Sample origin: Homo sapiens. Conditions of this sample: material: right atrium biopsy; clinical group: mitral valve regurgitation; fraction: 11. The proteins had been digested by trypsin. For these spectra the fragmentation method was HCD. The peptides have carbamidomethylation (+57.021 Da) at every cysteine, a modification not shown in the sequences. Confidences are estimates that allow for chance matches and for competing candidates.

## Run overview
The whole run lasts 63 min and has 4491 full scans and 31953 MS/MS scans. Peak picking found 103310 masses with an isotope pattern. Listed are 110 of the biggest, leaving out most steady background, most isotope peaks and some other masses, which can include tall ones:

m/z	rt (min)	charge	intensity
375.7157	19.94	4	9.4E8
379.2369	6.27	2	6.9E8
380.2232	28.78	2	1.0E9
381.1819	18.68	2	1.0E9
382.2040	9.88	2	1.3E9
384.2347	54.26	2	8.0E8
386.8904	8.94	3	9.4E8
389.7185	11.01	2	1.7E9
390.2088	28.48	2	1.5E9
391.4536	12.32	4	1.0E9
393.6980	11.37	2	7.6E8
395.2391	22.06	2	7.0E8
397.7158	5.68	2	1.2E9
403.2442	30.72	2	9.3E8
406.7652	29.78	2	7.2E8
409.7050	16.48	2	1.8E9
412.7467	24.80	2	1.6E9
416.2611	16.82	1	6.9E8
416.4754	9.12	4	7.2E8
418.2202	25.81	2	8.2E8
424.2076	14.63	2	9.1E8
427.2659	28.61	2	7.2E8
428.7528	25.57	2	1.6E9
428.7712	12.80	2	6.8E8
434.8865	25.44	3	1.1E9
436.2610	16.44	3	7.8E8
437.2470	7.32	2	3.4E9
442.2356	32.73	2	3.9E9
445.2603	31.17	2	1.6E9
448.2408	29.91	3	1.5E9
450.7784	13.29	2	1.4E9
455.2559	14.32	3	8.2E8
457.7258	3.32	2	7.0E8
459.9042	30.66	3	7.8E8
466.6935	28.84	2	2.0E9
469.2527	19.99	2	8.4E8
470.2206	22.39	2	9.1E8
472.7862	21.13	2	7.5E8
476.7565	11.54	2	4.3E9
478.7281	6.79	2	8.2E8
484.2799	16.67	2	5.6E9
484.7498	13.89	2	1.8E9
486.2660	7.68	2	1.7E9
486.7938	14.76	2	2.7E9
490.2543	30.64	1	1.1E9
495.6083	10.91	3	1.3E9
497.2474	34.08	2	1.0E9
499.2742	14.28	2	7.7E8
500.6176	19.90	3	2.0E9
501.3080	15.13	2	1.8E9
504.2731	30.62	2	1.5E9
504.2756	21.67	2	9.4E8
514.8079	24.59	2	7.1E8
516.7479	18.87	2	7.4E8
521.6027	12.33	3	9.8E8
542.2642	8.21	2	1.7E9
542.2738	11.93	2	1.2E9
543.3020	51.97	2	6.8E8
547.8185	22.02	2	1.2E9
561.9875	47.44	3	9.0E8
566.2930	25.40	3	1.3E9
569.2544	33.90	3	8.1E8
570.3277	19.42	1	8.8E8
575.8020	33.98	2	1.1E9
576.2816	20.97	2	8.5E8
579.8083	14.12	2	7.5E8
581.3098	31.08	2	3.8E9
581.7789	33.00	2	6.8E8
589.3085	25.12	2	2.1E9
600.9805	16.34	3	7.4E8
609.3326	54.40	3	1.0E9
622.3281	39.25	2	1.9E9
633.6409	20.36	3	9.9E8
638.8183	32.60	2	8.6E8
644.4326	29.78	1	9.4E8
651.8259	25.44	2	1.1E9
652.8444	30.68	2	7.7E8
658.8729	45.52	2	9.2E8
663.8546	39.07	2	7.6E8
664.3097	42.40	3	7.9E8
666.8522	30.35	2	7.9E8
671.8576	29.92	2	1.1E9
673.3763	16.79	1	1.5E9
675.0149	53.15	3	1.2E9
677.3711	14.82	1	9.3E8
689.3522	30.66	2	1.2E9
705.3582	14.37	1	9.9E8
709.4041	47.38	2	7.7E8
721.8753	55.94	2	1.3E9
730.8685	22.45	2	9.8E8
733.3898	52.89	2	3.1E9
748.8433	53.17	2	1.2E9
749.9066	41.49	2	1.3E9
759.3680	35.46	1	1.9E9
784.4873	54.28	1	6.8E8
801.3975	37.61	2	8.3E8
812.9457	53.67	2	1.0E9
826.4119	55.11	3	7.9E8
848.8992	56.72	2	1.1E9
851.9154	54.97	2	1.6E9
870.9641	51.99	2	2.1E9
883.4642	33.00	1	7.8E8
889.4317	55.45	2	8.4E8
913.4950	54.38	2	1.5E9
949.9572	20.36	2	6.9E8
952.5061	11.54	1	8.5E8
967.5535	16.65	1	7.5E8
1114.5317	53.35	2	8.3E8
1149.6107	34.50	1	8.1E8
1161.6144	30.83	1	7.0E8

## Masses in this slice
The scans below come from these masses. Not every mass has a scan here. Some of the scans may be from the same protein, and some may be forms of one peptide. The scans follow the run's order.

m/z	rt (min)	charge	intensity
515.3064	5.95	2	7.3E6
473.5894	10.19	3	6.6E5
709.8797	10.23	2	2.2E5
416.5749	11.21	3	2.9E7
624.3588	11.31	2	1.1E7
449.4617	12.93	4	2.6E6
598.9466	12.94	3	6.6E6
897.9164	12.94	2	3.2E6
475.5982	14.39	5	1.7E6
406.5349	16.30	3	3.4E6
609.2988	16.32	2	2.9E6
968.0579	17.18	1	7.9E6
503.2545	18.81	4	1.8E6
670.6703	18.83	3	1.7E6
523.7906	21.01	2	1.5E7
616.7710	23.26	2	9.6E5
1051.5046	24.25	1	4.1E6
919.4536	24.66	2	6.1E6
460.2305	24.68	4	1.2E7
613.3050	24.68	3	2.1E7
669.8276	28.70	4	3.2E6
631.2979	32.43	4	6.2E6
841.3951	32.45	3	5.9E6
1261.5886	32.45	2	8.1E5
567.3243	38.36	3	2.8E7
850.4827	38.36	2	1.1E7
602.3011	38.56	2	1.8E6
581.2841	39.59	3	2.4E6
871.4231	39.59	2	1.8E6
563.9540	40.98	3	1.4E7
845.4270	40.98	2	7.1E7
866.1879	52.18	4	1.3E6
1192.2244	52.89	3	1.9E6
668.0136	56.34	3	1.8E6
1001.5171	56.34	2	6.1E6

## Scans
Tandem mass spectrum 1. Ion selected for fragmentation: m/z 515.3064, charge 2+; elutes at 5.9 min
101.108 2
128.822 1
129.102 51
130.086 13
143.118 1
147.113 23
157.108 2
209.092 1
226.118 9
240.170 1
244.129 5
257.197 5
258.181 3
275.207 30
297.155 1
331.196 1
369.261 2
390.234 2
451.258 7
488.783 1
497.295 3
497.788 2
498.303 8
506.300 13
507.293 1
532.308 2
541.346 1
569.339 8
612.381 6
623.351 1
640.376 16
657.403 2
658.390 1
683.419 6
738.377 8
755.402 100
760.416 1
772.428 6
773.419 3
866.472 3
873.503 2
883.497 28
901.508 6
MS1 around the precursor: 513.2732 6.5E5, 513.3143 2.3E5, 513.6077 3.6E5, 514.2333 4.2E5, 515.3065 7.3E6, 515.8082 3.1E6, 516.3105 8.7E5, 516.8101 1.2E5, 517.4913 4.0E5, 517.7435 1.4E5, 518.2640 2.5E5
Call: RIVEAAN[+0.9840]KK (almost certain)
Source protein: NADH dehydrogenase [ubiquinone] 1 alpha subcomplex assembly factor 2 (NDUFAF2, Q8N183)
Identified fragments:
755.402 → b7
129.102 → y1-H2O
275.207 → y2
883.497 → b8
147.113 → y1
640.376 → b6
506.300 → prec-H2O 2+
130.086 → y1-NH3
569.339 → b5
498.303 → b4
738.377 → b7-NH3
612.381 → a6
257.197 → y2-H2O
244.129 → int. N[+0.9840]K
258.181 → y2-NH3
866.472 → b8-NH3
101.108 → imm. K
390.234 → y3
369.261 → b3
532.308 → y5
873.503 → y8
541.346 → a5
623.351 → b6-NH3
760.416 → y7

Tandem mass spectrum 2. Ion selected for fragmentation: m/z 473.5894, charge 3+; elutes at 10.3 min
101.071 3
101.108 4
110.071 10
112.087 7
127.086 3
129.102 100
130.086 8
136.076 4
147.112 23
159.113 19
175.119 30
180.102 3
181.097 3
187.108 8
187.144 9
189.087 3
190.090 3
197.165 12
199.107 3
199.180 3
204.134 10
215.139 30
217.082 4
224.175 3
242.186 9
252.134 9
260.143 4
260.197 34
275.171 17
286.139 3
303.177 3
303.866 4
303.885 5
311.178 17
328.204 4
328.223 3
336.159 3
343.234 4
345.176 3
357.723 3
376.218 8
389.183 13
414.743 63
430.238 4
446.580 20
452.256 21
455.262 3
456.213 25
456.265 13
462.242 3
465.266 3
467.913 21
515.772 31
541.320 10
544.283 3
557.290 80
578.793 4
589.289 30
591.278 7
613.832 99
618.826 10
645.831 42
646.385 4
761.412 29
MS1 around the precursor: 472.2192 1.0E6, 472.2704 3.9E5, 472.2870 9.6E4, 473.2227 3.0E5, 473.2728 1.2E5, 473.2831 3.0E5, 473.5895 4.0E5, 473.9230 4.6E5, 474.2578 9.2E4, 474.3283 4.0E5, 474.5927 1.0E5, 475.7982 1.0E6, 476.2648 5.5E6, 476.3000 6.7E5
Call: KLM[+15.9949]SDNGVRVQR (almost certain)
Source protein: Succinate--CoA ligase [GDP-forming] subunit beta, mitochondrial (SUCLG2, Q96I99)
Identified fragments:
613.832 → y11-CH4SO 2+
557.290 → y10-CH4SO 2+
414.743 → y7 2+
645.831 → y11 2+
515.772 → y9 2+
175.119 → y1
589.289 → y10 2+
452.256 → prec-CH4SO 3+
467.913 → prec-NH3 3+
541.320 → y4-NH3
242.186 → b2
112.087 → imm. R-NH3
591.278 → b5
101.108 → a1
224.175 → b2-H2O
357.723 → y6 2+
303.177 → y2
101.071 → imm. Q

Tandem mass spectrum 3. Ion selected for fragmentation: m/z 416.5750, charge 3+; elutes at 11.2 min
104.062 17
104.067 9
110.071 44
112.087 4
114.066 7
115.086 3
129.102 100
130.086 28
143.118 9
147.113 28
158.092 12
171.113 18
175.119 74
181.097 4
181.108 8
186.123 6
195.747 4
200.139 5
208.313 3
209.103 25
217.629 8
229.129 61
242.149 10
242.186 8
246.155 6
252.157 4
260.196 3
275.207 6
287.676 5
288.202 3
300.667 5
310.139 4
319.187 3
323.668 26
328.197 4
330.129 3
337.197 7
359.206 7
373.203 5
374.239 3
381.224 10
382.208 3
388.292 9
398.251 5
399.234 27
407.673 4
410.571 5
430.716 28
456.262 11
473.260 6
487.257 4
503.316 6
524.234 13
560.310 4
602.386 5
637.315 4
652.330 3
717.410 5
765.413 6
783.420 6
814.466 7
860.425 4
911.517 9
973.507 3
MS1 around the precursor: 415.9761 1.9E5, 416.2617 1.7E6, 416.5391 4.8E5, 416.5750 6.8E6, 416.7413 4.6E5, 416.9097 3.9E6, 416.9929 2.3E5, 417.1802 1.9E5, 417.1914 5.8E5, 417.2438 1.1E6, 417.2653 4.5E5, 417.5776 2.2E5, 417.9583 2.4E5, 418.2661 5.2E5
Call: HAKPPDVDLKK (almost certain)
Source protein: Calmegin (CLGN, O14967)
Identified fragments:
129.102 → y1-H2O
110.071 → imm. H
430.716 → b8 2+
130.086 → y1-NH3
147.113 → y1
323.668 → b6 2+
209.103 → b2
524.234 → int. PPDVD
456.262 → y8 2+
388.292 → y3
911.517 → y8
181.108 → a2
217.629 → b4 2+
814.466 → y7
337.197 → b3
359.206 → y6 2+
275.207 → y2
503.316 → y4
602.386 → y5
410.571 → prec-H2O 3+
373.203 → b7 2+
717.410 → y6
637.315 → int. PPDVDL
860.425 → b8
487.257 → b9 2+
310.139 → int. PPD
973.507 → b9
319.187 → b3-H2O
330.129 → int. DVD

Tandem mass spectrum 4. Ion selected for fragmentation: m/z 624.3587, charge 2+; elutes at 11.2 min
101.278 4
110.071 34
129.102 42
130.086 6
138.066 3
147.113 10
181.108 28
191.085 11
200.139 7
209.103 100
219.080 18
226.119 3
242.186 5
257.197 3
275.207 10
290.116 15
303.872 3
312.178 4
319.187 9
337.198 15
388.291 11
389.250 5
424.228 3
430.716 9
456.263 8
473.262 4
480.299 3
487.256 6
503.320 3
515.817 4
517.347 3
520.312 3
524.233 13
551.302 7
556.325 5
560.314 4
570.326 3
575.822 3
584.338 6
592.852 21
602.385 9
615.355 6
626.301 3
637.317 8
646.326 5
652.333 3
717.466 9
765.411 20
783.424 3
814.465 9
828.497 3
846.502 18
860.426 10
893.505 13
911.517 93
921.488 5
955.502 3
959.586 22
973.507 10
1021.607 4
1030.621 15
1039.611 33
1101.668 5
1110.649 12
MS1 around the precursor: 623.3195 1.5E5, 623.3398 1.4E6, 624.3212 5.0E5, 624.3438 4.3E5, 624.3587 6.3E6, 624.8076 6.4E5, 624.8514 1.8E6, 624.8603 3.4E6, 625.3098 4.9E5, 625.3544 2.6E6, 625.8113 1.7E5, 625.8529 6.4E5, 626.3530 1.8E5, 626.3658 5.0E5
The same neutral mass as scan 3, in a different charge state and at about the same time. The peaks in common include that scan's y1, y2, y3, y4, y5, y7, y8 and y8 2+.
Call: HAKPPDVDLKK (almost certain)
Source protein: Calmegin (CLGN, O14967)
Identified fragments:
209.103 → b2
911.517 → y8
129.102 → y1-H2O
110.071 → imm. H
1039.611 → y9
181.108 → a2
337.198 → b3
524.233 → int. PPDVD
893.505 → y8-H2O
1110.649 → y10
388.291 → y3
147.113 → y1
860.426 → b8
275.207 → y2
973.507 → b9
814.465 → y7
319.187 → b3-H2O
430.716 → b8 2+
602.385 → y5
456.263 → y8 2+
637.317 → int. PPDVDL
551.302 → b10 2+
200.139 → int. AK
615.355 → prec-H2O 2+
487.256 → b9 2+
130.086 → y1-NH3
242.186 → int. LK
646.326 → b6
1021.607 → y9-H2O
955.502 → b9-H2O
520.312 → y9 2+
257.197 → y2-H2O
503.320 → y4

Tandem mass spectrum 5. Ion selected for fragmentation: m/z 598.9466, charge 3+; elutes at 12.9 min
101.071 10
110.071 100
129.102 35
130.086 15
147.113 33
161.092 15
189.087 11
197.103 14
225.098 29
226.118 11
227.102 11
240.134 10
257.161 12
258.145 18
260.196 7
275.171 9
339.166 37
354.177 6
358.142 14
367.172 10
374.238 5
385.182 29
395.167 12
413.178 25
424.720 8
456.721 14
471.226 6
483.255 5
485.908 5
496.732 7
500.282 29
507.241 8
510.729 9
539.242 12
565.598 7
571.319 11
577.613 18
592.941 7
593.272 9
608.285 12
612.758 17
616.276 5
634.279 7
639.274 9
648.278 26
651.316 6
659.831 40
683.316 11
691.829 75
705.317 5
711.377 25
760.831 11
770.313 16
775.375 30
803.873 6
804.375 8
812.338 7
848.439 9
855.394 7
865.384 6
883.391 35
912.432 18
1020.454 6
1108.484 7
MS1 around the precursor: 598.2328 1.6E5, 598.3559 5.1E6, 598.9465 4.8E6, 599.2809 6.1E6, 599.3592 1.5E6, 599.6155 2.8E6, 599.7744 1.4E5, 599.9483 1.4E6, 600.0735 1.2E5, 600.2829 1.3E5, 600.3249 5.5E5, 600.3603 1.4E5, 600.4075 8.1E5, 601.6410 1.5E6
Call: TSSHPEMLHGM[+15.9949]APQQK (almost certain)
Source protein: Muscular LMNA-interacting protein (MLIP, Q5VWP3)
Identified fragments:
110.071 → imm. H
691.829 → y12 2+
659.831 → y12-CH4SO 2+
129.102 → y1-H2O
883.391 → b8
147.113 → y1
775.375 → y7
500.282 → y4
385.182 → a4
225.098 → int. SH
648.278 → b12 2+
413.178 → b4
711.377 → y7-CH4SO
258.145 → y2-NH3
577.613 → prec-CH4SO 3+
912.432 → y8
612.758 → b11 2+
770.313 → b7
130.086 → y1-NH3
161.092 → a2
456.721 → y8 2+
358.142 → int. PEM
197.103 → int. SH-CO
539.242 → b10 2+
395.167 → b4-H2O
257.161 → y2-H2O
608.285 → int. PEMLH
227.102 → int. PE
760.831 → b14 2+
571.319 → y5
683.316 → y12-NH3 2+
226.118 → int. PQ
189.087 → b2
101.071 → imm. Q
848.439 → y8-CH4SO
593.272 → prec-NH3 3+
510.729 → b9 2+
275.171 → y2
639.274 → b6
424.720 → y8-CH4SO 2+
804.375 → y14 2+ M+1
507.241 → y13 3+
592.941 → prec-H2O 3+
471.226 → int. PEML
354.177 → int. PQQ
803.873 → y14 2+
865.384 → b8-H2O
1020.454 → b9
483.255 → y4-NH3

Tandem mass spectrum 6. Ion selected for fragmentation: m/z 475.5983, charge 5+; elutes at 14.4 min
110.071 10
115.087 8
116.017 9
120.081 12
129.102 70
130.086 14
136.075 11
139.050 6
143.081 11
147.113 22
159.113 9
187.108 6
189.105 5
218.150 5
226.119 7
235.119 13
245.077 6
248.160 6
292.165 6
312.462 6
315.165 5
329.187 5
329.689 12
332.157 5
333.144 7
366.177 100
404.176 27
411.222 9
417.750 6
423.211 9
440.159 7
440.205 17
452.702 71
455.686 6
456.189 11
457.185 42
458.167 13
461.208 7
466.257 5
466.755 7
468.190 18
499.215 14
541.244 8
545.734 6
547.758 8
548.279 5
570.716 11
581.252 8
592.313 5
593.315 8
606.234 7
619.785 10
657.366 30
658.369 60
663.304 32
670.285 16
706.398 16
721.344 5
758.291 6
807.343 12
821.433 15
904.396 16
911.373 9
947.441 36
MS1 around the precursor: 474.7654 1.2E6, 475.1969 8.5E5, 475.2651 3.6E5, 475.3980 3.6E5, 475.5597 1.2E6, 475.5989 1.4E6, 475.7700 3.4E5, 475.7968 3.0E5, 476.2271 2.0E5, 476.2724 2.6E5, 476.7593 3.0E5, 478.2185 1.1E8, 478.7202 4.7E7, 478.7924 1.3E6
Call: unknown

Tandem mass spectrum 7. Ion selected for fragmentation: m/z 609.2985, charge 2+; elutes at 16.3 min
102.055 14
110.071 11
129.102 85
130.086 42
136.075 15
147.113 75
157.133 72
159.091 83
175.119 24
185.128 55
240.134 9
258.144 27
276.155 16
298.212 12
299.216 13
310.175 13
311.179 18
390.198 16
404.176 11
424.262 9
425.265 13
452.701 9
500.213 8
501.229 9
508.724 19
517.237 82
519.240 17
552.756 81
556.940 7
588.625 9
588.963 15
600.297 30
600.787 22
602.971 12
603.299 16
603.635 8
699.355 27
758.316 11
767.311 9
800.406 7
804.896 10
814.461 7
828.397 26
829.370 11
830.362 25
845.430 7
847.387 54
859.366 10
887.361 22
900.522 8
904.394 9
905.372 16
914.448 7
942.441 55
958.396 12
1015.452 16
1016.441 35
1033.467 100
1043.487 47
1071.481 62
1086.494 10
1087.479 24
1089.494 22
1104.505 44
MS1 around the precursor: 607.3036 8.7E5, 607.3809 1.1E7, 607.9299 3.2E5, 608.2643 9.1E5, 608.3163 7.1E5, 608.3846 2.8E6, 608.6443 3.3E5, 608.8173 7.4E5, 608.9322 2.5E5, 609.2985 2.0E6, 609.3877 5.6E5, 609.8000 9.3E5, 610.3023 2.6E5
Call: LAWGRDENEK (almost certain)
Source protein: Armadillo repeat-containing X-linked protein 1 (ARMCX1, Q9P291)
Identified fragments:
1033.467 → y8
129.102 → y1-H2O
159.091 → imm. W
517.237 → y8 2+
552.756 → y9 2+
147.113 → y1
157.133 → a2
1071.481 → b9
942.441 → b8
185.128 → b2
847.387 → y7
1043.487 → a9
1104.505 → y9
130.086 → y1-NH3
1016.441 → y8-NH3
600.297 → prec-H2O 2+
699.355 → b6
258.144 → y2-H2O
828.397 → b7
830.362 → y7-NH3
1087.479 → y9-NH3
600.787 → prec-NH3 2+
508.724 → y8-NH3 2+
519.240 → y4
276.155 → y2
1015.452 → y8-H2O
390.198 → y3
102.055 → imm. E
1086.494 → y9-H2O
501.229 → y4-H2O
914.448 → a8
800.406 → a7

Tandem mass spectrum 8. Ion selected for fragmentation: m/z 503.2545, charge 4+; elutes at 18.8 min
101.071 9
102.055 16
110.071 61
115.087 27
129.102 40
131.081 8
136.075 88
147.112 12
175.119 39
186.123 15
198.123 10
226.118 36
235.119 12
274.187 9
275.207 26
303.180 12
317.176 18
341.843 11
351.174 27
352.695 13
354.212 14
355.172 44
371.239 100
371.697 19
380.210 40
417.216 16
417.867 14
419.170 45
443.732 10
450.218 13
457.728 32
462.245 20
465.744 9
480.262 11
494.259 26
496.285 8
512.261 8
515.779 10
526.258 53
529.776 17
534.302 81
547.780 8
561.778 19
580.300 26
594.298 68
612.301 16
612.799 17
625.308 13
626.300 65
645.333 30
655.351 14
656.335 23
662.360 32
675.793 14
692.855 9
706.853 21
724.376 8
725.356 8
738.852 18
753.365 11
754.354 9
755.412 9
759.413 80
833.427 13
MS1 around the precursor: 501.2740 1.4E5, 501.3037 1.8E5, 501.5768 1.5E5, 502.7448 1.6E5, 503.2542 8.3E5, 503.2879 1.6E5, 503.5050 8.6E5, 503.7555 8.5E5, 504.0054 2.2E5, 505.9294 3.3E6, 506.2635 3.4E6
Call: RM[+15.9949]DERPIHAEPQYPVR (almost certain)
Source protein: Cadherin-2 (CDH2, P19022)
Identified fragments:
371.239 → y3
136.075 → imm. Y
534.302 → y4
759.413 → y6
626.300 → b10 2+
110.071 → imm. H
526.258 → b8 2+
419.170 → b3
355.172 → b3-CH4SO
380.210 → y6 2+
175.119 → y1
226.118 → int. PQ
662.360 → y5
457.728 → b7 2+
645.333 → y5-NH3
351.174 → b8 3+
371.697 → y6-NH3 2+
561.778 → b9 2+
738.852 → b12 2+
102.055 → imm. E
186.123 → y3 2+
354.212 → y3-NH3
417.867 → b10 3+
450.218 → b11 3+
198.123 → int. PQ-CO
101.071 → imm. Q
274.187 → y2
496.285 → int. ERPI

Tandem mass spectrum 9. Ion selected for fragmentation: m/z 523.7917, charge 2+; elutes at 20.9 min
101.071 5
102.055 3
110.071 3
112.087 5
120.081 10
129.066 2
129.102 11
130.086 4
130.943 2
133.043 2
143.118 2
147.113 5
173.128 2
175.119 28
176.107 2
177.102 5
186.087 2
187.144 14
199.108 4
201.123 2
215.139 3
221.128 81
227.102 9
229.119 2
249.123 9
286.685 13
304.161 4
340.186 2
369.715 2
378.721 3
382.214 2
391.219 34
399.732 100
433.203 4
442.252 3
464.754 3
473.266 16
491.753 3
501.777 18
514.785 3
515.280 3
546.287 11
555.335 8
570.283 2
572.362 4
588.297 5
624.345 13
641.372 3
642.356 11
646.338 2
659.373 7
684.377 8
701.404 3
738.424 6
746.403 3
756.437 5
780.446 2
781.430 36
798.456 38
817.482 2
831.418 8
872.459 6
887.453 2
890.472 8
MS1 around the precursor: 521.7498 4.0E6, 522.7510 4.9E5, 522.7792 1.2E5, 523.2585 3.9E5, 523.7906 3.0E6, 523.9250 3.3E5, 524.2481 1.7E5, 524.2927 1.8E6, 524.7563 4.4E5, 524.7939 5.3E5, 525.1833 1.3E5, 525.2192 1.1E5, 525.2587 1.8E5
Call: TFPEIQRR (almost certain)
Source protein: Immunoglobulin delta heavy chain (P0DOX3) (or a close relative)
Identified fragments:
399.732 → y6 2+
221.128 → a2
798.456 → y6
781.430 → y6-NH3
391.219 → y6-NH3 2+
175.119 → y1
473.266 → y7 2+
624.345 → int. PEIQR
286.685 → y4 2+
120.081 → imm. F
249.123 → b2
227.102 → int. PE
555.335 → y4-NH3
684.377 → y5-NH3
872.459 → b7
112.087 → imm. R-NH3
101.071 → imm. Q
588.297 → b5
572.362 → y4
199.108 → int. PE-CO
701.404 → y5
464.754 → y7-NH3 2+
514.785 → prec-H2O 2+
515.280 → prec-NH3 2+
442.252 → y3-NH3
102.055 → imm. E
780.446 → y6-H2O
340.186 → int. PEI

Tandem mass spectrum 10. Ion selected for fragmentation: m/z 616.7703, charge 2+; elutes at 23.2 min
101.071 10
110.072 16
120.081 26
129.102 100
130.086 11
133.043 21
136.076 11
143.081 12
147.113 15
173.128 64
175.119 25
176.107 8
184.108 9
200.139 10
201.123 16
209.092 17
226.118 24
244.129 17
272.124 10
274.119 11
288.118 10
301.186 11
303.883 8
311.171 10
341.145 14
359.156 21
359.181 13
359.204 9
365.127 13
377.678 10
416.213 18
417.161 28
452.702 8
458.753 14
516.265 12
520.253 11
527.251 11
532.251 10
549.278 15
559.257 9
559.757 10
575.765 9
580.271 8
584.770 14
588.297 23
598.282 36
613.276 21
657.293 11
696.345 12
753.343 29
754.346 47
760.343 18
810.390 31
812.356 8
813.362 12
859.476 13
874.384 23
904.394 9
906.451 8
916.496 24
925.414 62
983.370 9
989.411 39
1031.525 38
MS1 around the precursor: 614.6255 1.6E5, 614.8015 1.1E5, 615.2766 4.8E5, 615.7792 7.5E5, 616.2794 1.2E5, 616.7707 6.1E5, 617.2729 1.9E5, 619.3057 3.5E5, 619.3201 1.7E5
Call: DKDNFW[+3.9949]M[+15.9949]TR (highly likely)
Source protein: Actin-related protein 2 (ACTR2, P61160)
Identified fragments:
925.414 → y7-CH4SO
989.411 → y7
810.390 → y6-CH4SO
120.081 → imm. F
175.119 → y1
226.118 → b2-H2O
874.384 → y6
613.276 → y4
359.156 → b3
760.343 → y5
244.129 → b2
549.278 → y4-CH4SO
341.145 → b3-H2O
584.770 → prec-CH4SO 2+
696.345 → y5-CH4SO
559.757 → y8 2+ M+1
559.257 → y8 2+
359.204 → y3-CH4SO

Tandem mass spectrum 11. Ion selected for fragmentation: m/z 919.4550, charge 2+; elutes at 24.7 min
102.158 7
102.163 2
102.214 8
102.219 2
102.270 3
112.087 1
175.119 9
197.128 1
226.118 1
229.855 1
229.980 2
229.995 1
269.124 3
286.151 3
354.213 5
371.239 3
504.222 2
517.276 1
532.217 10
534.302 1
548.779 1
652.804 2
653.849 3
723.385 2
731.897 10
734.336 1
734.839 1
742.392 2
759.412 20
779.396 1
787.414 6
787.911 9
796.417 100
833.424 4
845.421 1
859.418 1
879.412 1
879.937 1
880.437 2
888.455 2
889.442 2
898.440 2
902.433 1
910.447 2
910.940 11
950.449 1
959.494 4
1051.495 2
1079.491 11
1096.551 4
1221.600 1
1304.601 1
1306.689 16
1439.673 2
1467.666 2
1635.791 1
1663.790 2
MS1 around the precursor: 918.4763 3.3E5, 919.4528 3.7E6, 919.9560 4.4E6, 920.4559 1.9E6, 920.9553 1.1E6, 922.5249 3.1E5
Against scan 8, the neutral mass is about 172.09 Da lighter. The peaks in common include scan 8's y1, y3, y4 and y6. Moved by the same mass, divided by the ion's charge: scan 8's b12 2+ to 652.804 (b11 2+ here).
Call: MDERPIHAEPQYPVR (almost certain)
Source protein: Cadherin-2 (CDH2, P19022)
Identified fragments:
796.417 → y13 2+
759.412 → y6
1306.689 → y11
1079.491 → b9
910.940 → prec-NH3 2+
731.897 → y12 2+
532.217 → b4
787.911 → y13-NH3 2+
175.119 → y1
787.414 → y13-H2O 2+
354.213 → y3-NH3
959.494 → y8
1096.551 → y9
286.151 → int. ER
371.239 → y3
653.849 → y11 2+
1467.666 → b12
910.447 → prec-H2O 2+
888.455 → y7
1051.495 → a9
652.804 → b11 2+
504.222 → a4
1663.790 → b14
742.392 → y6-NH3
723.385 → y12-NH3 2+
1439.673 → a12
517.276 → y4-NH3
1304.601 → b11
226.118 → int. PQ
534.302 → y4
1635.791 → a14
734.839 → b12 2+ M+1
548.779 → y9 2+
734.336 → b12 2+
845.421 → y14-NH3 2+
950.449 → b8
197.128 → int. PV
112.087 → imm. R-NH3
879.412 → b7

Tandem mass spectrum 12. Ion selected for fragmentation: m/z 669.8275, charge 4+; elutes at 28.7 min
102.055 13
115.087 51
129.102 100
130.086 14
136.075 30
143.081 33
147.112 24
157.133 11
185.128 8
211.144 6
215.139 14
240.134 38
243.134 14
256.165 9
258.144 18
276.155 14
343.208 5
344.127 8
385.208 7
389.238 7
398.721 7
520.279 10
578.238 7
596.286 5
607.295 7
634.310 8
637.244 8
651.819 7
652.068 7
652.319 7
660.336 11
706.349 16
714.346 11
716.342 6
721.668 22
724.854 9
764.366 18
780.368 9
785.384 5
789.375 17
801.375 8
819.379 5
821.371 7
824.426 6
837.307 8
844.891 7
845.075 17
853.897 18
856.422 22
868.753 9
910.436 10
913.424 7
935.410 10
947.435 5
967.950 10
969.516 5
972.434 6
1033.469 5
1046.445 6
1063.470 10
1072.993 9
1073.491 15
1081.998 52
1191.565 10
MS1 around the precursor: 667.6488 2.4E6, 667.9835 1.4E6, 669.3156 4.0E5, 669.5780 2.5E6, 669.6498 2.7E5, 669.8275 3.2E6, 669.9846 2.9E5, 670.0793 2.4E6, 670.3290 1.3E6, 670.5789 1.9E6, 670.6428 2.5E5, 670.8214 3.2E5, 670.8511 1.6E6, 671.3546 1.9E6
Call: AALEKPMDLEEEKKQNDGEMLEK isolated at M+1 (almost certain)
Source protein: Calmegin (CLGN, O14967)
Identified fragments:
129.102 → y1-H2O
1081.998 → y18 2+
115.087 → a2
143.081 → b2
147.112 → y1
856.422 → b8
721.668 → y18 3+
764.366 → y19 3+
258.144 → y2-H2O
853.897 → y14 2+
845.075 → y21 3+
789.375 → y13 2+
706.349 → y6
1073.491 → y18-NH3 2+
276.155 → y2
243.134 → int. LE
215.139 → int. LE-CO
130.086 → y1-NH3
102.055 → imm. E
157.133 → int. AL-CO
660.336 → y11 2+
910.436 → y15 2+
520.279 → y4
1191.565 → y10
967.950 → y16 2+
1063.470 → y9
935.410 → y8
256.165 → b3
868.753 → y22 3+
1072.993 → y18-H2O 2+
780.368 → y13-H2O 2+
724.854 → y12 2+
344.127 → int. PMD
185.128 → int. AL
652.319 → y11-NH3 2+ M+1
385.208 → b4
389.238 → y3
607.295 → y15 3+
844.891 → y14-H2O 2+
821.371 → y7
651.819 → y11-NH3 2+
716.342 → y12-NH3 2+
1046.445 → y9-NH3
1033.469 → y17 2+
596.286 → y10 2+

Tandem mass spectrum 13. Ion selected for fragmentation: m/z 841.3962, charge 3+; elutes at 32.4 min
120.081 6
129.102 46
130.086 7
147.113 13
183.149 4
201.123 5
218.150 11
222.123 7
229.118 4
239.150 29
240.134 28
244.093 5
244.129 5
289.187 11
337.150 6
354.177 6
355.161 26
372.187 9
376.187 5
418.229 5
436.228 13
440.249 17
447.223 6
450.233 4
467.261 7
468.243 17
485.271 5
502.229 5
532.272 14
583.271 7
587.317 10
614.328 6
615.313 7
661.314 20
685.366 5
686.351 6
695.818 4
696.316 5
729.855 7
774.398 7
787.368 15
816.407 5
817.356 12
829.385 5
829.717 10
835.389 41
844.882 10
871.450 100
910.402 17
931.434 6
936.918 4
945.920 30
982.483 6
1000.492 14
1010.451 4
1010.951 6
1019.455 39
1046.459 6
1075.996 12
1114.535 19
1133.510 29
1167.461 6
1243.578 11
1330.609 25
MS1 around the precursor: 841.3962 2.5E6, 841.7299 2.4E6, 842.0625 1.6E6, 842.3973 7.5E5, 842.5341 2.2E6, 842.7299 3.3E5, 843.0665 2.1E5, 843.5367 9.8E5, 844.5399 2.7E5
Call: QKDIFAMDDKSENEPIENEAAK (almost certain)
Source protein: Succinate--CoA ligase [GDP-forming] subunit beta, mitochondrial (SUCLG2, Q96I99)
Identified fragments:
871.450 → y8
129.102 → y1-H2O
835.389 → prec-H2O 3+
1019.455 → y18 2+
945.920 → y17 2+
1133.510 → y20 2+
239.150 → b2-H2O
240.134 → b2-NH3
355.161 → b3-NH3
1330.609 → y12
661.314 → y6
1114.535 → y10
468.243 → b4-NH3
910.402 → y16 2+
787.368 → y14 2+
532.272 → y5
1000.492 → y9
436.228 → y8 2+
147.113 → y1
1075.996 → y19 2+
817.356 → b14-H2O 2+
218.150 → y2
289.187 → y3
1243.578 → y11
844.882 → y15 2+
372.187 → b3
615.313 → b5-NH3
467.261 → b4-H2O
130.086 → y1-NH3
774.398 → y7
583.271 → int. PIENE
729.855 → y13 2+
354.177 → b3-H2O
614.328 → b5-H2O
120.081 → b2-H2O 2+
686.351 → b6-NH3
1010.951 → y18-NH3 2+
931.434 → b16 2+
982.483 → y9-H2O
447.223 → int. DIFA
1046.459 → b9-H2O
696.316 → b12-NH3 2+
244.093 → int. EN
485.271 → b4
244.129 → int. KD
201.123 → y2-NH3
376.187 → int. DIF
685.366 → b6-H2O
418.229 → y4
816.407 → b7-H2O
695.818 → b12-H2O 2+
1010.451 → y18-H2O 2+
229.118 → int. DI
936.918 → y17-H2O 2+

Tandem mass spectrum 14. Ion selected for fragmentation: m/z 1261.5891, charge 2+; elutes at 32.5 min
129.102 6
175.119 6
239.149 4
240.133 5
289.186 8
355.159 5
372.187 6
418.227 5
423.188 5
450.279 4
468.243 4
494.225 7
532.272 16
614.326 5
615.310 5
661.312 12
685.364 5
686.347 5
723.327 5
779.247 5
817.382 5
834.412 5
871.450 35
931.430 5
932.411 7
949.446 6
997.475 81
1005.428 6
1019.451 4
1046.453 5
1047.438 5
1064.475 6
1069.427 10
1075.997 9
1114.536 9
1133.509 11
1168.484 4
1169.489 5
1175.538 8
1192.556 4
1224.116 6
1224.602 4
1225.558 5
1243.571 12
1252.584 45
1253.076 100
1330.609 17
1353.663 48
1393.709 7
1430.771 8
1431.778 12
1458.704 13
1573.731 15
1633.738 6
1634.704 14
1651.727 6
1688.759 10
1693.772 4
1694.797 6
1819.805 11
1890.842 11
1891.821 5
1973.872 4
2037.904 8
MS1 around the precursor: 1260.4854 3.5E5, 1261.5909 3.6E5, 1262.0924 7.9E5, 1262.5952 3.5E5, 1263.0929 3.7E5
The same neutral mass as scan 13, at another charge and at about the same time. Recurring here: that scan's y6, y8, y10, y11, y12, y18 2+, y19 2+ and y20 2+.
Call: QKDIFAMDDKSENEPIENEAAK (almost certain)
Source protein: Succinate--CoA ligase [GDP-forming] subunit beta, mitochondrial (SUCLG2, Q96I99)
Identified fragments:
1253.076 → prec-NH3 2+
1252.584 → prec-H2O 2+
871.450 → y8
1330.609 → y12
532.272 → y5
1573.731 → y14
1634.704 → b14-NH3
1458.704 → y13
1243.571 → y11
661.312 → y6
1890.842 → y17
1133.509 → y20 2+
1819.805 → y16
1688.759 → y15
1075.997 → y19 2+
1114.536 → y10
2037.904 → y18
289.186 → y3
1175.538 → b10-NH3
932.411 → b8-NH3
1064.475 → b9
1651.727 → b14
949.446 → b8
129.102 → y1-H2O
372.187 → b3
240.133 → b2-NH3
817.382 → b7-NH3
1047.438 → b9-NH3
685.364 → b6-H2O
615.310 → b5-NH3
686.347 → b6-NH3
931.430 → b16 2+
1225.558 → y11-H2O
834.412 → b7
614.326 → b5-H2O
418.227 → y4
355.159 → b3-NH3
1046.453 → b9-H2O
468.243 → b4-NH3
1019.451 → y18 2+
1973.872 → b17-NH3
239.149 → b2-H2O
1192.556 → b10

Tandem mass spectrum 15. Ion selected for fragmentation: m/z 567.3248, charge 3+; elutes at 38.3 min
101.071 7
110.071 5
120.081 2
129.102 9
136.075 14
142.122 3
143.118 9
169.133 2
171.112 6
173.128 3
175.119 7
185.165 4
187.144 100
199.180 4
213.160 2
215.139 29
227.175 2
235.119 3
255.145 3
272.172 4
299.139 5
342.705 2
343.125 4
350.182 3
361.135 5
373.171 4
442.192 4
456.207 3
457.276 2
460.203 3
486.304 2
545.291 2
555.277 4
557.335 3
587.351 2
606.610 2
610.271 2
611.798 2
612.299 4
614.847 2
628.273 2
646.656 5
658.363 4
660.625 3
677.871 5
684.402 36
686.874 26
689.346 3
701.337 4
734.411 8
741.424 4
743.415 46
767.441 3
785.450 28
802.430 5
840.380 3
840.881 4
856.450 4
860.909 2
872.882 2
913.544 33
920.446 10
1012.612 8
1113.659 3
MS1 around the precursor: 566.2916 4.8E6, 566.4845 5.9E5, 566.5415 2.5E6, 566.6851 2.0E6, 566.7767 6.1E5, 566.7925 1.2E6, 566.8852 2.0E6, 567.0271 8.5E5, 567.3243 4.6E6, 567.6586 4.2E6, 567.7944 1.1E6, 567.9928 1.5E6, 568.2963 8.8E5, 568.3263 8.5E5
Call: TLLGSDTVKTPTTLPR (almost certain)
Source protein: Muscular LMNA-interacting protein (MLIP, Q5VWP3)
Identified fragments:
187.144 → a2
743.415 → y14 2+
684.402 → y6
913.544 → y8
215.139 → b2
785.450 → y7
686.874 → y13 2+
143.118 → int. LG-CO
734.411 → y14-H2O 2+
1012.612 → y9
175.119 → y1
171.112 → int. LG
677.871 → y13-H2O 2+
361.135 → int. GSDT
658.363 → b13 2+
199.180 → int. LL-CO
272.172 → y2
373.171 → int. LGSD
557.335 → y10 2+
255.145 → y2-NH3
767.441 → y7-H2O
1113.659 → y10
587.351 → y5
486.304 → y4
227.175 → int. LL
614.847 → y11 2+
342.705 → y6 2+
457.276 → y8 2+

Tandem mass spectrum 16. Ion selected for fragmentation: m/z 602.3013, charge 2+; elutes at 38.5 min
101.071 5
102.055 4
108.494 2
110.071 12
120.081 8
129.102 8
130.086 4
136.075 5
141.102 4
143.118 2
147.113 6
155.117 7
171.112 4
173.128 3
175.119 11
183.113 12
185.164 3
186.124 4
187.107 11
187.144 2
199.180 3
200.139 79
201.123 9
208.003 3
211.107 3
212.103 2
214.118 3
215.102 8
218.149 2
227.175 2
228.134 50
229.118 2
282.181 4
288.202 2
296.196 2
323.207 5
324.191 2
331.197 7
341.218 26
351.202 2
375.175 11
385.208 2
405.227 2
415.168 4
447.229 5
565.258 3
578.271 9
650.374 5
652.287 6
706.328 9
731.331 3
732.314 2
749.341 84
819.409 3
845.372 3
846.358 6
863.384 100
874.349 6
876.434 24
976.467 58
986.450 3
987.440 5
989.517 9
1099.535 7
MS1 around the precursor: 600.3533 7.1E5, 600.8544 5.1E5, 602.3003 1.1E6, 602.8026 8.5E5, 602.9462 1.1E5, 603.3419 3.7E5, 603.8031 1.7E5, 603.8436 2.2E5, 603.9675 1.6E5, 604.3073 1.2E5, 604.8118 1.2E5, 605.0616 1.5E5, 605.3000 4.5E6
Call: NLINPSCMVR (almost certain)
Source protein: Ran-binding protein 6 (RANBP6, O60518)
Identified fragments:
863.384 → y7
749.341 → y6
200.139 → a2
976.467 → y8
228.134 → b2
341.218 → b3
375.175 → y6 2+
175.119 → y1
846.358 → y7-NH3
652.287 → y5
323.207 → b3-H2O
211.107 → b2-NH3
199.180 → int. LI-CO
845.372 → y7-H2O
565.258 → y4
731.331 → y6-H2O
732.314 → y6-NH3
212.103 → int. NP
324.191 → b3-NH3
227.175 → int. LI
405.227 → y3

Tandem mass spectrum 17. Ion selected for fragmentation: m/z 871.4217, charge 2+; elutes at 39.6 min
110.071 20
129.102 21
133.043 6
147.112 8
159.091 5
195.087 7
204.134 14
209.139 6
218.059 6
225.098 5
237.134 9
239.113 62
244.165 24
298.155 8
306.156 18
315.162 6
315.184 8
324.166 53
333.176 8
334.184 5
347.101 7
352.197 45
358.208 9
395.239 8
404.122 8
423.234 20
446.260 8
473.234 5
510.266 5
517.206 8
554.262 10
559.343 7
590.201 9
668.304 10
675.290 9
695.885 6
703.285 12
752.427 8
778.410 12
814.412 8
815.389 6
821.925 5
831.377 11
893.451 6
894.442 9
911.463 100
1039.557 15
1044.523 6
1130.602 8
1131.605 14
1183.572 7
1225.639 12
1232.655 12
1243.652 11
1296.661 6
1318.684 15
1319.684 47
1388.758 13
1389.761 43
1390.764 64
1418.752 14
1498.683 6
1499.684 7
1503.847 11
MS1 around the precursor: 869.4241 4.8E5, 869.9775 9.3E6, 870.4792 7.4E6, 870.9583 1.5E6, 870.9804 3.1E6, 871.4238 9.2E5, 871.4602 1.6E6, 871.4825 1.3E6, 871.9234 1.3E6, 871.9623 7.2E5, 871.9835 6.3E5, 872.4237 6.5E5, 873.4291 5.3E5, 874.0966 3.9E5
Call: IGCGEWKPPMIDNPK (almost certain)
Source protein: Calmegin (CLGN, O14967)
Identified fragments:
911.463 → y8
244.165 → y2
129.102 → y1-H2O
1039.557 → y9
703.285 → b6
1225.639 → y10
831.377 → b7
668.304 → int. PPMIDN
554.262 → int. PPMID
358.208 → y3
894.442 → y8-NH3
675.290 → a6
814.412 → y7
147.112 → y1
404.122 → int. GCGE
517.206 → b5
1499.684 → b13 M+1
347.101 → int. CGE
1498.683 → b13
133.043 → imm. C(cam)
893.451 → y8-H2O
473.234 → y4
159.091 → imm. W

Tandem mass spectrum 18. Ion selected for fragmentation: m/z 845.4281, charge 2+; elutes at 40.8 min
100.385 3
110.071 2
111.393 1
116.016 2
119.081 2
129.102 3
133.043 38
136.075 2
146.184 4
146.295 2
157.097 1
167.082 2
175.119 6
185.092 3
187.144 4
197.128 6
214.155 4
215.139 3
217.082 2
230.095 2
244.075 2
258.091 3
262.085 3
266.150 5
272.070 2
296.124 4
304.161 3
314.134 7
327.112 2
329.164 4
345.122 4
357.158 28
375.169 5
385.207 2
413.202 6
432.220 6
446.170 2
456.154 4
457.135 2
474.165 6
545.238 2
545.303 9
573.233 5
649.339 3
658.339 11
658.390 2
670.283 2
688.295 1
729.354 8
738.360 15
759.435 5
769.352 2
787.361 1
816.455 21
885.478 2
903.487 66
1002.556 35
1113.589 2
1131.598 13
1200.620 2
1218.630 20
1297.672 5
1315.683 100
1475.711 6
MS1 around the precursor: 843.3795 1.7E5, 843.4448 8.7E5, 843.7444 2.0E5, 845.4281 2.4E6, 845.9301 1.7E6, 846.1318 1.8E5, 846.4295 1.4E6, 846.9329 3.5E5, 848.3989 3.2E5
Call: LTCPSEVSGTILQER (almost certain)
Source protein: Muscular LMNA-interacting protein (MLIP, Q5VWP3)
Identified fragments:
1315.683 → y12
903.487 → y8
133.043 → imm. C(cam)
1002.556 → y9
357.158 → b3-H2O
816.455 → y7
1218.630 → y11
738.360 → y13 2+
1131.598 → y10
658.339 → y12 2+
545.303 → y4
729.354 → y13-H2O 2+
314.134 → int. PSE
432.220 → y3
413.202 → int. PSEV
474.165 → int. CPSE
197.128 → b2-H2O
175.119 → y1
1475.711 → y13
1297.672 → y12-H2O
759.435 → y6
375.169 → b3
345.122 → int. CPS
296.124 → int. PSE-H2O
187.144 → a2
215.139 → b2
304.161 → y2
258.091 → int. CP
185.092 → int. PS
262.085 → int. TC
649.339 → y12-H2O 2+
658.390 → y5
670.283 → b6-H2O
167.082 → int. PS-H2O
1200.620 → y11-H2O
885.478 → y8-H2O
217.082 → int. SE
244.075 → int. TC-H2O
1113.589 → y10-H2O
230.095 → int. CP-CO
769.352 → b7-H2O
327.112 → int. CPS-H2O
446.170 → int. TCPS
157.097 → int. PS-CO
688.295 → b6
787.361 → b7

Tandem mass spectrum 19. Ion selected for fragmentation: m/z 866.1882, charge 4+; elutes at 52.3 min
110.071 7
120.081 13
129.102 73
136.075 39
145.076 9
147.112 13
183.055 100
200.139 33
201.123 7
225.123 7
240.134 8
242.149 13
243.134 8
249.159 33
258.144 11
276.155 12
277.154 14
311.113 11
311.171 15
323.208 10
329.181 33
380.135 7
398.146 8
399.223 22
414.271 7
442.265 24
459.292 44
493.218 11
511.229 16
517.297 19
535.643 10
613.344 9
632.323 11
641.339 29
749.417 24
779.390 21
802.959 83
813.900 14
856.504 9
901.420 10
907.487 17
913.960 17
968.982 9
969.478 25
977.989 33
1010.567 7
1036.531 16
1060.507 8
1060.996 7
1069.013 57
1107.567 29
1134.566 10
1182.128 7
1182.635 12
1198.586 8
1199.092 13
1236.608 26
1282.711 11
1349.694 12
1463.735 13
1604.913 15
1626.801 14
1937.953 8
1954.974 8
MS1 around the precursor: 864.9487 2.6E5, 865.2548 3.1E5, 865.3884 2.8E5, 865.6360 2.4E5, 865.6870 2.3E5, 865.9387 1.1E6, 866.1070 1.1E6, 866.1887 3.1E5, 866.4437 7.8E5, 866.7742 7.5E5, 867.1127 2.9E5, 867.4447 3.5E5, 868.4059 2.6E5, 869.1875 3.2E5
Call: YLEDNSDLFSEQDVTVPPKPVSLHPLYQTK isolated at M+2 (about even)
Source protein: Muscular LMNA-interacting protein (MLIP, Q5VWP3), if the peptide is right
Identified fragments:
802.959 → y14 2+
129.102 → y1-H2O
136.075 → imm. Y
249.159 → a2
749.417 → y6
1604.913 → y14
277.154 → b2
120.081 → imm. F
147.112 → y1
1182.635 → y21 2+ M+1
1282.711 → y11
535.643 → y14 3+
323.208 → int. PPK
110.071 → imm. H
1182.128 → y21 2+

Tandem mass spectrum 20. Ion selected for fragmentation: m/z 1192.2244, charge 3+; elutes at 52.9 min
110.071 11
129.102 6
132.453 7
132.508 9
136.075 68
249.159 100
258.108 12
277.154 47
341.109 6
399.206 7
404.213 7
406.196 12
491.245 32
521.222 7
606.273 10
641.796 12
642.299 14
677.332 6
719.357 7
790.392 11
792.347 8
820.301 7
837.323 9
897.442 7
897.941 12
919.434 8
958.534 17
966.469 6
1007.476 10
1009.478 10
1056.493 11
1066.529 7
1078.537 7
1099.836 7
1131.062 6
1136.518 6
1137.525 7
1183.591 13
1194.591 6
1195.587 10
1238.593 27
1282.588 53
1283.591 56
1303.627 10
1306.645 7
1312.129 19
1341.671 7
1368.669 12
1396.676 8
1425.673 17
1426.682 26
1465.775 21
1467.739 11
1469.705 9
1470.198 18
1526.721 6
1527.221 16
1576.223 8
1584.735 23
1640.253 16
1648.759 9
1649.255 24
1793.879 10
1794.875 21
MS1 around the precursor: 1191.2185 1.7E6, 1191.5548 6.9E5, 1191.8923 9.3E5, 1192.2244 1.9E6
Call: YLEDNSDLFSEQ[+0.9840]LSHPMVAIPEHEALDSKEQ isolated at M+2 (about even) or YLEDNSDLFSEQLSHPMVAIPEHEALDSKEQ isolated at M+3 (less likely)
Source protein: a variant or close relative of Muscular LMNA-interacting protein (MLIP, Q5VWP3)
Identified fragments for the first candidate:
249.159 → a2
136.075 → imm. Y
1283.591 → y11 M+1
1282.588 → y11
277.154 → b2
491.245 → y4
1238.593 → y22 2+
1649.255 → b29 2+
1794.875 → y16 M+1
1312.129 → y23 2+
1470.198 → y26 2+ M+1
1527.221 → y27 2+ M+1
1640.253 → b29-H2O 2+
642.299 → y11 2+ M+1
641.796 → y11 2+
897.941 → y16 2+ M+1
406.196 → b3
258.108 → y2-H2O
1368.669 → y24 2+
790.392 → y7
110.071 → imm. H
1056.493 → y9
606.273 → y5
1303.627 → y23-NH3 2+
1793.879 → y16
1009.478 → y18 2+
1469.705 → y26 2+
1648.759 → y29 2+
837.323 → b7
919.434 → y8
1576.223 → b28-H2O 2+
521.222 → b4
1137.525 → b20-NH3 2+
820.301 → b7-NH3
897.442 → y16 2+
399.206 → int. PMVA
404.213 → y3
719.357 → y6
1526.721 → y27 2+

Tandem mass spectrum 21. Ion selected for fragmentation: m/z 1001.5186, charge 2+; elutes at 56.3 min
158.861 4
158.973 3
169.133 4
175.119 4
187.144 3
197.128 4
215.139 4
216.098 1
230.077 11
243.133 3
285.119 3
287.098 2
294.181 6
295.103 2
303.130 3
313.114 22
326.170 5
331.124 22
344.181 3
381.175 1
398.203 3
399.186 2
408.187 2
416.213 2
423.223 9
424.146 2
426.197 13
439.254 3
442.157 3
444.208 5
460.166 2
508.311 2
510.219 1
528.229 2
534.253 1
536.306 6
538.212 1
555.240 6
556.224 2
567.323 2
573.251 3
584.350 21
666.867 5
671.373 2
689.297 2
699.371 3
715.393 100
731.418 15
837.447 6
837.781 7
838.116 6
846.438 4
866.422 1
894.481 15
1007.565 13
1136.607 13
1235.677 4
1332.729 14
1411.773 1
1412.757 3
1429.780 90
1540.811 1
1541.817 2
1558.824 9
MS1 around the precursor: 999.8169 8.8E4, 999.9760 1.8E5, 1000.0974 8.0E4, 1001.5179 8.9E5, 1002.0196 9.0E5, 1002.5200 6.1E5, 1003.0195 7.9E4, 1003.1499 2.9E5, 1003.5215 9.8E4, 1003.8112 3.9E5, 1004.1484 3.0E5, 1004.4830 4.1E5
Call: DNTLEPPVELYFPAQLR (almost certain)
Source protein: Muscular LMNA-interacting protein (MLIP, Q5VWP3)
Identified fragments:
715.393 → y12 2+
1429.780 → y12
331.124 → b3
313.114 → b3-H2O
584.350 → y5
894.481 → y7
731.418 → y6
1332.729 → y11
1136.607 → y9
426.197 → b4-H2O
1007.565 → y8
230.077 → b2
1558.824 → y13
423.223 → int. EPPV
536.306 → int. PPVEL
294.181 → int. PPV
555.240 → b5-H2O
444.208 → b4
326.170 → int. PVE
666.867 → y11 2+
1235.677 → y10
169.133 → int. PV-CO
175.119 → y1
197.128 → int. PV
215.139 → int. TL
1412.757 → y12-NH3
187.144 → int. TL-CO
573.251 → b5
699.371 → int. PPVELY
303.130 → a3
439.254 → int. PVEL
344.181 → int. TLE
243.133 → int. LE
556.224 → b5-NH3
1541.817 → y13-H2O M+1
567.323 → y5-NH3
416.213 → a4
1411.773 → y12-H2O
1540.811 → y13-H2O
866.422 → b8
216.098 → int. NT

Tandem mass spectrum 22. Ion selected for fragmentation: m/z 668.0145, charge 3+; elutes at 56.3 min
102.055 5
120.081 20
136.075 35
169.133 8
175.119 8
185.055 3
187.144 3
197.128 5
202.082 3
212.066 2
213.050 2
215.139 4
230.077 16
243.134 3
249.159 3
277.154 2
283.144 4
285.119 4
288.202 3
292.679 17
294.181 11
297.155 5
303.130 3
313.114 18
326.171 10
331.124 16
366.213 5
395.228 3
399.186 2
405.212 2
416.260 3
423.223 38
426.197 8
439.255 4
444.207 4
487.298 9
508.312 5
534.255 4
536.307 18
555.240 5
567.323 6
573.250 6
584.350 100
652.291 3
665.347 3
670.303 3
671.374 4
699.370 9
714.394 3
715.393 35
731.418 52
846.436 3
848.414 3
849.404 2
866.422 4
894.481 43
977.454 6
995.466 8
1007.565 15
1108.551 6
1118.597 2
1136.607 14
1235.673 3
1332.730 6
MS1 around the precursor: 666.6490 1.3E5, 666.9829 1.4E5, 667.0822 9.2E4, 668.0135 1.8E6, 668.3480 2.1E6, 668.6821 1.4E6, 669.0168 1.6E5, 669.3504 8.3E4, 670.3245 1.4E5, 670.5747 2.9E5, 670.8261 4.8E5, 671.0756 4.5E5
Same neutral mass as scan 21, in a different charge state and at about the same time. Shared peaks include that scan's y5, y6, y7, y8, y9, y10, y11 and y12 2+.
Call: DNTLEPPVELYFPAQLR (almost certain)
Source protein: Muscular LMNA-interacting protein (MLIP, Q5VWP3)
Identified fragments:
584.350 → y5
731.418 → y6
894.481 → y7
423.223 → int. EPPV
715.393 → y12 2+
136.075 → imm. Y
120.081 → imm. F
536.307 → int. PPVEL
313.114 → b3-H2O
292.679 → y5 2+
230.077 → b2
331.124 → b3
1007.565 → y8
1136.607 → y9
294.181 → int. PPV
326.171 → int. PVE
487.298 → y4
699.370 → int. PPVELY
995.466 → b9
426.197 → b4-H2O
175.119 → y1
169.133 → int. PV-CO
1332.730 → y11
977.454 → b9-H2O
567.323 → y5-NH3
573.250 → b5
1108.551 → b10
102.055 → imm. E
297.155 → int. PAQ
366.213 → y6 2+
197.128 → int. PV
555.240 → b5-H2O
866.422 → b8
215.139 → int. TL
439.255 → int. PVEL
444.207 → b4
1235.673 → y10
652.291 → b6-H2O
187.144 → int. TL-CO
243.134 → int. LE
416.260 → y3
303.130 → a3
848.414 → b8-H2O
670.303 → b6
202.082 → a2
288.202 → y2
249.159 → int. LY-CO
714.394 → y6-NH3
212.066 → b2-H2O
277.154 → int. LY
213.050 → b2-NH3
849.404 → b8-NH3
1118.597 → y9-H2O

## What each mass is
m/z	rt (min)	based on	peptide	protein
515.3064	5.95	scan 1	RIVEAAN[+0.9840]KK	NDUFAF2
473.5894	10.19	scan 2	KLM[+15.9949]SDNGVRVQR	SUCLG2
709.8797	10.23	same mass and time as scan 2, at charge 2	KLM[+15.9949]SDNGVRVQR	SUCLG2
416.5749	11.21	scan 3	HAKPPDVDLKK	CLGN
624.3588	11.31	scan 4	HAKPPDVDLKK	CLGN
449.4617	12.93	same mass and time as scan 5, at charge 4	TSSHPEMLHGM[+15.9949]APQQK	MLIP
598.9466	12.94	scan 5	TSSHPEMLHGM[+15.9949]APQQK	MLIP
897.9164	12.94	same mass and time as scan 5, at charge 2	TSSHPEMLHGM[+15.9949]APQQK	MLIP
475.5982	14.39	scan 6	not assigned	-
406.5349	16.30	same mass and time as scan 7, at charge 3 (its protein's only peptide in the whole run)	LAWGRDENEK	ARMCX1 (rests on one peptide)
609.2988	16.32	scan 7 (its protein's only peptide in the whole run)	LAWGRDENEK	ARMCX1 (rests on one peptide)
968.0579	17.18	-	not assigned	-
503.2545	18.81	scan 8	RM[+15.9949]DERPIHAEPQYPVR	CDH2
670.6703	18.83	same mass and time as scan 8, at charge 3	RM[+15.9949]DERPIHAEPQYPVR	CDH2
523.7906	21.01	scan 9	TFPEIQRR	Immunoglobulin delta heavy chain (P0DOX3) (or a close relative)
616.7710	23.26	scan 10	DKDNFW[+3.9949]M[+15.9949]TR	ACTR2
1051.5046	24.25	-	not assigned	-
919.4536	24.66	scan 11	MDERPIHAEPQYPVR	CDH2
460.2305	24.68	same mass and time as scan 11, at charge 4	MDERPIHAEPQYPVR	CDH2
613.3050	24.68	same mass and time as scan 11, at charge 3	MDERPIHAEPQYPVR	CDH2
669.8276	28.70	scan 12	AALEKPMDLEEEKKQNDGEMLEK isolated at M+1	CLGN
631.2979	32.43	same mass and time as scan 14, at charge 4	QKDIFAMDDKSENEPIENEAAK	SUCLG2
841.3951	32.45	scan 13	QKDIFAMDDKSENEPIENEAAK	SUCLG2
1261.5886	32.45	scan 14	QKDIFAMDDKSENEPIENEAAK	SUCLG2
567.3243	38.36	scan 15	TLLGSDTVKTPTTLPR	MLIP
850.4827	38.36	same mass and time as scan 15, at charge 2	TLLGSDTVKTPTTLPR	MLIP
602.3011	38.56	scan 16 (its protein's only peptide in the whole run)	NLINPSCMVR	RANBP6 (rests on one peptide)
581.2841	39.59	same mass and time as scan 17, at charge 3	IGCGEWKPPMIDNPK	CLGN
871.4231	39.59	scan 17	IGCGEWKPPMIDNPK	CLGN
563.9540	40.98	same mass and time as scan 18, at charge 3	LTCPSEVSGTILQER	MLIP
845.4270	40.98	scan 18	LTCPSEVSGTILQER	MLIP
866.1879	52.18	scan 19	YLEDNSDLFSEQDVTVPPKPVSLHPLYQTK isolated at M+2 (uncertain)	MLIP, if the peptide is right
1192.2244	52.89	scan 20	YLEDNSDLFSEQ[+0.9840]LSHPMVAIPEHEALDSKEQ isolated at M+2 (uncertain)	a variant or close relative of MLIP
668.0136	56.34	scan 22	DNTLEPPVELYFPAQLR	MLIP
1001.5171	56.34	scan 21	DNTLEPPVELYFPAQLR	MLIP

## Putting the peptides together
- Scans 2, 13 and 14: 2 peptides of Succinate--CoA ligase [GDP-forming] subunit beta, mitochondrial (SUCLG2, Q96I99). These scans cover residues 47-58 and 270-291 of its 432 residues.
- Scans 3, 4, 12 and 17: 3 peptides of Calmegin (CLGN, O14967). These scans cover residues 209-219, 353-367 and 528-550 of its 610 residues.
- Scans 5, 15, 18, 20, 21 and 22: 5 peptides of Muscular LMNA-interacting protein (MLIP, Q5VWP3) or of its close relatives. Scan 19 may belong here too.
- Scans 8 and 11: 2 peptides of Cadherin-2 (CDH2, P19022). These scans cover residues 808-823 of its 906 residues.